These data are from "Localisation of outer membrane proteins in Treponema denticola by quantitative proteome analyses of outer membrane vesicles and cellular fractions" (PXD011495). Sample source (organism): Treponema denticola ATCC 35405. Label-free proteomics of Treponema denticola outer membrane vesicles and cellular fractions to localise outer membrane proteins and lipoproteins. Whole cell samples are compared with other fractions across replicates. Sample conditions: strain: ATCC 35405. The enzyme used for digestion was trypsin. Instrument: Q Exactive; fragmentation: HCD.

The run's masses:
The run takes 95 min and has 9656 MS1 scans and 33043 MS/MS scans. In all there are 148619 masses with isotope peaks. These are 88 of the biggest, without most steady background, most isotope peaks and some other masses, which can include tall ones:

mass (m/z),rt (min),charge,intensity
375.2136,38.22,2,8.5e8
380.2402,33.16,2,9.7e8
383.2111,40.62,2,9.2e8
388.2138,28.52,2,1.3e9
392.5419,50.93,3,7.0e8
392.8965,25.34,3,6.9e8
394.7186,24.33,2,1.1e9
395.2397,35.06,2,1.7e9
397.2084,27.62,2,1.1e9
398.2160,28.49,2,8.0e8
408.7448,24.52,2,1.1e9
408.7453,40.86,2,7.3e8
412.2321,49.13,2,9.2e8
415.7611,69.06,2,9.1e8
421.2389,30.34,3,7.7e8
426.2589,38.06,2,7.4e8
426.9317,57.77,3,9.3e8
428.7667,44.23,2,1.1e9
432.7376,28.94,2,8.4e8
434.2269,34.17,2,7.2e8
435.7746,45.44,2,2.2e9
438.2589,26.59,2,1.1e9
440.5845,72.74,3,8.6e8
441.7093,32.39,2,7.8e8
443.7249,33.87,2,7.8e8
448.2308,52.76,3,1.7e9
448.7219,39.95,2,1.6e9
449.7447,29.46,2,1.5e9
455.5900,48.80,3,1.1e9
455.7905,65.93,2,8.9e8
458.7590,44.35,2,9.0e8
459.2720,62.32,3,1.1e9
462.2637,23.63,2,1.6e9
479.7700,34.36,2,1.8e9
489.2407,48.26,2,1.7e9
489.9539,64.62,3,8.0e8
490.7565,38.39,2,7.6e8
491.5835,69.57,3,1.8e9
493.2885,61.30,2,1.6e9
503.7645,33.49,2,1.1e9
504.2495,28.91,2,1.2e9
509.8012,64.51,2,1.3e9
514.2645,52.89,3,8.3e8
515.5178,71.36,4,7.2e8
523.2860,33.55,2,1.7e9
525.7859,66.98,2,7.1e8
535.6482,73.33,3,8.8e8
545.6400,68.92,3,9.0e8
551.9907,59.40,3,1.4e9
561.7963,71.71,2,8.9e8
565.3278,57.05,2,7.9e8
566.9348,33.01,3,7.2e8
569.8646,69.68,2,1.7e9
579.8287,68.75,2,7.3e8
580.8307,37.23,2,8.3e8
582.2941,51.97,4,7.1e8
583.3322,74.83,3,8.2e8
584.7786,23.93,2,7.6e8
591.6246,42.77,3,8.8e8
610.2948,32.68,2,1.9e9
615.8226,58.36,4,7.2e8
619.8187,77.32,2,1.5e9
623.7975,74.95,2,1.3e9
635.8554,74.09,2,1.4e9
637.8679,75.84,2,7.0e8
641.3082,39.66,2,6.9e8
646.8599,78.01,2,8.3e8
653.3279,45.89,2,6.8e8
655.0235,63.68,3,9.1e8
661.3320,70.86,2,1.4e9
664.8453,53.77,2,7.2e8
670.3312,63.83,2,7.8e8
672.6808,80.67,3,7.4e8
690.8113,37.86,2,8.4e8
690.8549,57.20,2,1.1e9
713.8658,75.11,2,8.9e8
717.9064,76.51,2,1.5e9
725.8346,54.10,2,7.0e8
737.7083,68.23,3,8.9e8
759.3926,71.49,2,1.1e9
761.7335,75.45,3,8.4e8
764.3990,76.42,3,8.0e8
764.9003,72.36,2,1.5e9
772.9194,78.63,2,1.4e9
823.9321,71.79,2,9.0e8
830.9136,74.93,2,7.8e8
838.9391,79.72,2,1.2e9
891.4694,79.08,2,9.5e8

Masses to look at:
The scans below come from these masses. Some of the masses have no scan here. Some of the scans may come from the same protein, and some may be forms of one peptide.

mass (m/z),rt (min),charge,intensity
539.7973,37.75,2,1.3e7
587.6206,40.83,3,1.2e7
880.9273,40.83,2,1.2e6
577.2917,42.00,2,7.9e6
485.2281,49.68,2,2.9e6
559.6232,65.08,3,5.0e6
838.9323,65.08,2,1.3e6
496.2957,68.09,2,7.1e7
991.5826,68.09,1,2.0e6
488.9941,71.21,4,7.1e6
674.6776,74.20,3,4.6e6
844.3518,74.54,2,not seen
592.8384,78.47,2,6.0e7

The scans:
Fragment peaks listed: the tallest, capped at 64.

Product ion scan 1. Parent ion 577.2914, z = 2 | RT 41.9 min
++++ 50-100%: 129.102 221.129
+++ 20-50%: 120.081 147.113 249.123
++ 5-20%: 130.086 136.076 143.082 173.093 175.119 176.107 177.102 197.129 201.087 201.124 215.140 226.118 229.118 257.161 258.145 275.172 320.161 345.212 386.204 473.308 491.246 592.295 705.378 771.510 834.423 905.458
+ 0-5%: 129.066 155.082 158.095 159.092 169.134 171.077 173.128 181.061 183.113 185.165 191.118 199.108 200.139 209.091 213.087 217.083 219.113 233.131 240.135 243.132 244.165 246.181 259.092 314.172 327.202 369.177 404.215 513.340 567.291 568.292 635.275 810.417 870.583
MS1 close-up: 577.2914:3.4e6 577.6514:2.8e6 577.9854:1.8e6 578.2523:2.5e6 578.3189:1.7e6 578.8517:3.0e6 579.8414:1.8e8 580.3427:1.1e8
Assigned peaks: y1 (147.113); y2 (275.172); y3 (404.215); y4 (491.246); y5 (592.295); y6 (705.378); y7 (834.423); y8 (905.458); b2 (249.123); b3 (320.161); y1-H2O (129.102); y1-NH3 (130.086); y2-H2O (257.161); y2-NH3 (258.145); y3-H2O (386.204); a2 (221.129); int. AE-CO (173.093); int. FA-CO (191.118); int. LT-H2O (197.129); int. AE (201.087); int. LT (215.140); int. SE (217.083); int. FA (219.113); int. EL (243.132); int. AEL (314.172); F immonium (120.081)
Shortlist:
  TFAELTSEQK, almost certain
From: dITP/XTP pyrophosphatase (TDE_2271, Q73KE7)

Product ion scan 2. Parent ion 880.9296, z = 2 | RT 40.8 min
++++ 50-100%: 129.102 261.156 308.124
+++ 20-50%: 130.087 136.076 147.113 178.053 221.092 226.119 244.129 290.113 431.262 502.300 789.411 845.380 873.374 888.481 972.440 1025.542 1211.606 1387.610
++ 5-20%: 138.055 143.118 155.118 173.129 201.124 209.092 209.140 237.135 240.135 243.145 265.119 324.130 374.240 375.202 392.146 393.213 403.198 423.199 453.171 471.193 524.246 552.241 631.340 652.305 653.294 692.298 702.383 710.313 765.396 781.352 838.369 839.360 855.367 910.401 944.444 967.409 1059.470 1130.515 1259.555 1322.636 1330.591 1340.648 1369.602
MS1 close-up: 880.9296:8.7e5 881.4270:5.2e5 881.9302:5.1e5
Assigned peaks: y1 (147.113); y2 (261.156); y3 (374.240); y4 (431.262); y5 (502.300); y6 (631.340); y7 (702.383); y8 (789.411); y9 (888.481); y10 (1025.542); y12 (1211.606); y13 (1340.648); b2 (221.092); b3 (308.124); b8 (873.374); b9 (972.440); b10 (1059.470); b11 (1130.515); b12 (1259.555); b13 (1330.591); b14 (1387.610); y1-H2O (129.102); y1-NH3 (130.087); y2-H2O (243.145); y2-NH3 (244.129); y13-H2O (1322.636); b3-H2O (290.113); b4-H2O (403.198); b8-H2O (855.367); b14-H2O (1369.602); a8 (845.380); a9 (944.444); int. SI-CO (173.129); int. SI (201.124); int. HV-CO (209.140); int. HV (237.135); int. GEH (324.130); int. GEHV (423.199); int. EGEH (453.171); Y immonium (136.076)
Shortlist:
  YGSIEGEHVSAEAGINK, almost certain
From: dITP/XTP pyrophosphatase (TDE_2271, Q73KE7)

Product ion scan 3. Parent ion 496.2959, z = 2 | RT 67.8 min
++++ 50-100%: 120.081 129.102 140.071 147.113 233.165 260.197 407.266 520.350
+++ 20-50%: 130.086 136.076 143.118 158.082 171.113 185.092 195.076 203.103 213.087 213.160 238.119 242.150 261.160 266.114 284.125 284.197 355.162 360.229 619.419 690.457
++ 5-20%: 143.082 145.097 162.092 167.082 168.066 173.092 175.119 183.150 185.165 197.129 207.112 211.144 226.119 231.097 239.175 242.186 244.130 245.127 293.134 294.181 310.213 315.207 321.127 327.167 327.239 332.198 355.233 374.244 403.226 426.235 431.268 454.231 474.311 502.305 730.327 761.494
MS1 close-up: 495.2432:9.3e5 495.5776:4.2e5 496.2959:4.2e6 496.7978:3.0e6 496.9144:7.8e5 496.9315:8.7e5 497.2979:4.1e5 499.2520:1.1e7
Assigned peaks: y1 (147.113); y2 (260.197); y3 (407.266); y4 (520.350); y5 (619.419); y5(2+) (310.213); y6 (690.457); y7 (761.494); b2 (231.097); y1-H2O (129.102); y1-NH3 (130.086); y2-H2O (242.186); b2-H2O (213.087); b3-H2O (284.125); b4-H2O (355.162); b5-H2O (454.231); a2 (203.103); int. AA (143.082); int. AV-CO (143.118); int. TA-CO (145.097); int. AV (171.113); int. TA (173.092); int. VL-CO (185.165); int. VL (213.160); int. TAA-H2O (226.119); int. LF-CO (233.165); int. AAV (242.150); int. TAA (244.130); int. LF (261.160); int. AVL (284.197); int. AAVL (355.233); int. VLF (360.229); int. LFL (374.244); int. AVLF (431.268); F immonium (120.081)
Shortlist:
  ETAAVLFLK, almost certain
From: Lipoprotein (TDE_2076, Q73KZ1)

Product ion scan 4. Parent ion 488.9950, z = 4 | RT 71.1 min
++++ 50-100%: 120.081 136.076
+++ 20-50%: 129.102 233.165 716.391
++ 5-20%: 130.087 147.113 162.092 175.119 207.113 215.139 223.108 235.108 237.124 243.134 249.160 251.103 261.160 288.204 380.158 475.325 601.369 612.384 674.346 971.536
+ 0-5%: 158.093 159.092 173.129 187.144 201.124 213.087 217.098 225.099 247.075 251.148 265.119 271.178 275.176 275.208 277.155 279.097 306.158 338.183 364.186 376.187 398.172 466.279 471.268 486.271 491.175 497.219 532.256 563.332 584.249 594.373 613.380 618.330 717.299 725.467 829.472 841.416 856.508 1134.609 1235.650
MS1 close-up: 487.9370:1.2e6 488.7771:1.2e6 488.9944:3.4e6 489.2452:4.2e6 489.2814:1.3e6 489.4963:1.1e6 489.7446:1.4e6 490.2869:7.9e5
Assigned peaks: none made
Shortlist: no reliable match

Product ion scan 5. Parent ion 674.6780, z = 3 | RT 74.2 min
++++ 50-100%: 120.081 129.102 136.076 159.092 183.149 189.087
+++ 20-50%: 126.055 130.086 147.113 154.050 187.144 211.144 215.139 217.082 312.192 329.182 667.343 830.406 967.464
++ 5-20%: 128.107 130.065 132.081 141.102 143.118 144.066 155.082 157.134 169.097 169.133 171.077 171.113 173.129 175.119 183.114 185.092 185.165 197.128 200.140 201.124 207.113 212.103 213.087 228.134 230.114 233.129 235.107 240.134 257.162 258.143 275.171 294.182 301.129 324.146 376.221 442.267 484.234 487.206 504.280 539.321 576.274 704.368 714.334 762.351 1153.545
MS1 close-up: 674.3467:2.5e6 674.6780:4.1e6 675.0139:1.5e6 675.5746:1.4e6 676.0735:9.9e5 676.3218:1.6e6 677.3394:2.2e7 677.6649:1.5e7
Assigned peaks: y1 (147.113); y2 (275.171); y3 (376.221); y5 (504.280); y6 (667.343); y7 (830.406); y8 (967.464); y8(2+) (484.234); y9 (1153.545); b2 (217.082); y1-H2O (129.102); y1-NH3 (130.086); y2-H2O (257.162); y2-NH3 (258.143); a2 (189.087); int. GAT-H2O (212.103); int. GAT (230.114); int. PIT-H2O (294.182); int. PIT (312.192); int. TIN (329.182); int. ITIN (442.267); int. PITIN (539.321); Y immonium (136.076); W immonium (159.092)
Shortlist:
  SEPITINIWHYYGATQK as its M+1 isotope, almost certain
From: Lipoprotein (TDE_2076, Q73KZ1)

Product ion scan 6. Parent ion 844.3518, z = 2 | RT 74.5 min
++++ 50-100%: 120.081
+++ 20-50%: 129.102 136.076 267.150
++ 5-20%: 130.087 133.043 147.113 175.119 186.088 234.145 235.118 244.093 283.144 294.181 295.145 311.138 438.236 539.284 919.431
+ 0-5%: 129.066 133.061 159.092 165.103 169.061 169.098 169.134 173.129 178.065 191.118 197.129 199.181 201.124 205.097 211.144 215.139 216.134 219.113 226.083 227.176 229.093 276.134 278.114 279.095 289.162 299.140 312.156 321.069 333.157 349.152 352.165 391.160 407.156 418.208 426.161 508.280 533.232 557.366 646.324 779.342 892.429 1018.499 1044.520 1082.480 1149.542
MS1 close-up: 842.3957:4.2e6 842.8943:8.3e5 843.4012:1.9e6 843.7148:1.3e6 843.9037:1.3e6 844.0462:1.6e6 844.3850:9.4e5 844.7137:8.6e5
Assigned peaks: y1 (175.119); y2 (289.162); y3 (418.208); y4 (533.232); y7 (919.431); y8 (1018.499); y9 (1149.542); b2 (219.113); a2 (191.118); F immonium (120.081); C(cam) immonium (133.043)
Shortlist:
  FAC[+57.0215]C[+57.0215]MVC[+57.0215]LLDENR, highly likely
From: dITP/XTP pyrophosphatase (TDE_2271, Q73KE7)

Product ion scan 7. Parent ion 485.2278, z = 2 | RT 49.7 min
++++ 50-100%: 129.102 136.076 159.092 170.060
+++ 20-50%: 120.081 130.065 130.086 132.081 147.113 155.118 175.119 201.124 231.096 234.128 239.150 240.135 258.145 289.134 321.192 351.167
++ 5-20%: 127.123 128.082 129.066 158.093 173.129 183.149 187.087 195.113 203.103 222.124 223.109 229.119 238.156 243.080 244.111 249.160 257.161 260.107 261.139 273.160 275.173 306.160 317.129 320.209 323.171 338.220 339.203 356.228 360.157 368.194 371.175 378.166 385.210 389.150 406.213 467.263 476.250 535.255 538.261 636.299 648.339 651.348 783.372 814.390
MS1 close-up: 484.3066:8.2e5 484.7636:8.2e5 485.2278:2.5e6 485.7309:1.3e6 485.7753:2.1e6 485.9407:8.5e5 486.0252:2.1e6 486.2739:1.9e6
Assigned peaks: y1 (147.113); y2 (275.173); y3 (406.213); y4 (535.255); y5 (636.299); y6 (783.372); y1-H2O (129.102); y1-NH3 (130.086); y2-H2O (257.161); y2-NH3 (258.145); a2 (306.160); int. FTE-H2O (360.157); int. FTE (378.166); int. EMQ (389.150); F immonium (120.081); W immonium (159.092)
Shortlist:
  WFTEMQK, almost certain
From: Lipoprotein (TDE_2076, Q73KZ1)

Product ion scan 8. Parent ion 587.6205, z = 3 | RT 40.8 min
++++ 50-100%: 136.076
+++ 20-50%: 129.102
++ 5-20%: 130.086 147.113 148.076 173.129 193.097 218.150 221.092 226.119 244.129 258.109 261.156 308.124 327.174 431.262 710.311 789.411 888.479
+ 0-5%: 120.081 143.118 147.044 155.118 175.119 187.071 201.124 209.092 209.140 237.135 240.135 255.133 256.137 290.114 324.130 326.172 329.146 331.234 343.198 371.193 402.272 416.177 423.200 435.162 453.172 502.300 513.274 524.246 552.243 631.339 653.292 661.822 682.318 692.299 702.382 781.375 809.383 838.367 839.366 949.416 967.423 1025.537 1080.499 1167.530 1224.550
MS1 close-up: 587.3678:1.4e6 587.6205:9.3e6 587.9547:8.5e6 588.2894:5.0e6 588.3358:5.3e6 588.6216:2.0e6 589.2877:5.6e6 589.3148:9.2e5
Same neutral mass as scan 2, in a different charge state and at about the same time. The peaks in common include that scan's y2, y4, y5, y6, y7, y8, y9 and y10.
Assigned peaks: y1 (147.113); y2 (261.156); y4 (431.262); y5 (502.300); y6 (631.339); y7 (702.382); y8 (789.411); y9 (888.479); y10 (1025.537); y10(2+) (513.274); b2 (221.092); b3 (308.124); y1-H2O (129.102); y1-NH3 (130.086); y2-NH3 (244.129); y13-H2O(2+) (661.822); b3-H2O (290.114); a2 (193.097); int. SI-CO (173.129); int. EG (187.071); int. SI (201.124); int. HV-CO (209.140); int. HV (237.135); int. EAG (258.109); int. GEH (324.130); int. AEAG (329.146); int. EAGI (371.193); int. GEHV (423.200); int. EGEH (453.172); Y immonium (136.076)
Shortlist:
  YGSIEGEHVSAEAGINK, almost certain
From: dITP/XTP pyrophosphatase (TDE_2271, Q73KE7)

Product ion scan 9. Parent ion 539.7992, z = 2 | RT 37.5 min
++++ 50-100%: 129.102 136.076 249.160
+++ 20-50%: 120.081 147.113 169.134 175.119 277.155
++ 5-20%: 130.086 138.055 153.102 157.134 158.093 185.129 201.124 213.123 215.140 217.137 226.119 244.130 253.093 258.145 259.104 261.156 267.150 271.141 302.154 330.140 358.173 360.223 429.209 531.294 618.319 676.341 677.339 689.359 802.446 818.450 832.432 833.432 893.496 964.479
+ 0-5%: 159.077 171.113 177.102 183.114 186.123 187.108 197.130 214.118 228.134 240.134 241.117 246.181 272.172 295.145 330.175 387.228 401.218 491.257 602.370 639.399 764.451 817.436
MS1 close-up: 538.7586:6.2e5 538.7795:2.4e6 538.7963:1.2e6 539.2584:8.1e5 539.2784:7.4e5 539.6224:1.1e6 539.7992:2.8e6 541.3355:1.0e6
Assigned peaks: y1 (147.113); y2 (261.156); y3 (360.223); y5 (531.294); y6 (618.319); y7 (689.359); y8 (802.446); b2 (277.155); b8 (818.450); y1-H2O (129.102); y1-NH3 (130.086); y2-NH3 (244.130); a2 (249.160); int. LA-CO (157.134); int. AS (159.077); int. LA (185.129); int. NV-CO (186.123); int. NV (214.118); int. SGN (259.104); int. GNV (271.141); int. ASGN (330.140); int. SGNV (358.173); Y immonium (136.076)
Shortlist:
  IYLASGNVNK, almost certain
From: dITP/XTP pyrophosphatase (TDE_2271, Q73KE7)

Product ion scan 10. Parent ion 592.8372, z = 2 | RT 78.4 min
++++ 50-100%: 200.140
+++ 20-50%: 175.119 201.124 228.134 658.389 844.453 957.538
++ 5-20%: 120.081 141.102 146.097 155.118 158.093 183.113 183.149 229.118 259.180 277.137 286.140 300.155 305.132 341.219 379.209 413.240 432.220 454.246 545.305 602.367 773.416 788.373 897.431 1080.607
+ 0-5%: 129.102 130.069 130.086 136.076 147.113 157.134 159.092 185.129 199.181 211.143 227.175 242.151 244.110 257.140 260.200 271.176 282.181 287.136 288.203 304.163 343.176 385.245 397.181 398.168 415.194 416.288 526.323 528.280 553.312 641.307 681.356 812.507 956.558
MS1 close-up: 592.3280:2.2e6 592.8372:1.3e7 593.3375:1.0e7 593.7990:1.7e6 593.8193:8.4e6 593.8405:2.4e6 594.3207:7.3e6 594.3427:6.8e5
Assigned peaks: y1 (175.119); y2 (304.163); y3 (432.220); y4 (545.305); y5 (658.389); y6 (773.416); y7 (844.453); y8 (957.538); b2 (228.134); b3 (341.219); y1-NH3 (158.093); y2-NH3 (287.136); y3-NH3 (415.194); y4-NH3 (528.280); a2 (200.140); int. LA-CO (157.134); int. LA (185.129); int. IL-CO (199.181); int. DL-CO (201.124); int. IL (227.175); int. DL (229.118); int. LQ (242.151); int. LAD (300.155); int. ILAD (413.240)
Shortlist:
  NILADLLQER, almost certain
From: Lipoprotein (TDE_2076, Q73KZ1)

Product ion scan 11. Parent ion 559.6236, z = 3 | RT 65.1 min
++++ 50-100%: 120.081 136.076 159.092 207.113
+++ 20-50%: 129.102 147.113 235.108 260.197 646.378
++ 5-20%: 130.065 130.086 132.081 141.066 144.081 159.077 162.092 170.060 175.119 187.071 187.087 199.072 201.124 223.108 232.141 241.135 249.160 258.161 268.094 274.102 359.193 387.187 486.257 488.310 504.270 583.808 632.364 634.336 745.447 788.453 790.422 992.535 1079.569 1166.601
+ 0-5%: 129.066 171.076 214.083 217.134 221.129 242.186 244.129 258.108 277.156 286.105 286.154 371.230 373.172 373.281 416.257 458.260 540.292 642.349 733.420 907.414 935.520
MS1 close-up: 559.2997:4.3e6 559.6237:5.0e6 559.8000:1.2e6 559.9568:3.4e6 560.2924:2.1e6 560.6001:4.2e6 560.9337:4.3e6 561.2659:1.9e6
Assigned peaks: y1 (147.113); y2 (260.197); y4 (504.270); y5 (632.364); y7 (788.453); y8 (935.520); y9 (992.535); y10 (1079.569); y10(2+) (540.292); y11 (1166.601); y11(2+) (583.808); b2 (235.108); y1-H2O (129.102); y1-NH3 (130.086); y2-H2O (242.186); y3-H2O (371.230); y4-H2O (486.257); a2 (207.113); int. KD (244.129); int. LY-CO (249.160); int. LY (277.156); int. KDE (373.172); F immonium (120.081); Y immonium (136.076)
Shortlist:
  SFLYSSGFGVKDEIK, almost certain
From: Lipoprotein (TDE_2076, Q73KZ1)

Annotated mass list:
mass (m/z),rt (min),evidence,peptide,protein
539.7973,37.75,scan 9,IYLASGNVNK,TDE_2271
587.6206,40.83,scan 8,YGSIEGEHVSAEAGINK,TDE_2271
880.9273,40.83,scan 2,YGSIEGEHVSAEAGINK,TDE_2271
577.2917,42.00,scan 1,TFAELTSEQK,TDE_2271
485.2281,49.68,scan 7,WFTEMQK,Lipoprotein (Q73KZ1)
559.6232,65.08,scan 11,SFLYSSGFGVKDEIK,Lipoprotein (Q73KZ1)
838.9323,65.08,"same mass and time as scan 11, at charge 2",SFLYSSGFGVKDEIK,Lipoprotein (Q73KZ1)
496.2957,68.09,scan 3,ETAAVLFLK,Lipoprotein (Q73KZ1)
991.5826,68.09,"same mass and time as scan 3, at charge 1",ETAAVLFLK,Lipoprotein (Q73KZ1)
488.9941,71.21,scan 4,unlabelled,-
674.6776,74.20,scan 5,SEPITINIWHYYGATQK as its M+1 isotope,Lipoprotein (Q73KZ1)
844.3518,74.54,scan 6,FAC[+57.0215]C[+57.0215]MVC[+57.0215]LLDENR,TDE_2271
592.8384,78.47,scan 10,NILADLLQER,Lipoprotein (Q73KZ1)

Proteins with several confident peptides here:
- Scans 1, 2, 6, 8 and 9: 4 peptides of dITP/XTP pyrophosphatase (TDE_2271, Q73KE7). These scans cover residues 3-12, 86-102, 117-129 and 165-174 of its 194 residues.
- Scans 3, 5, 7, 10 and 11: 5 peptides of Lipoprotein (TDE_2076, Q73KZ1). These scans cover residues 40-56, 145-159, 354-369 and 437-446 of its 492 residues.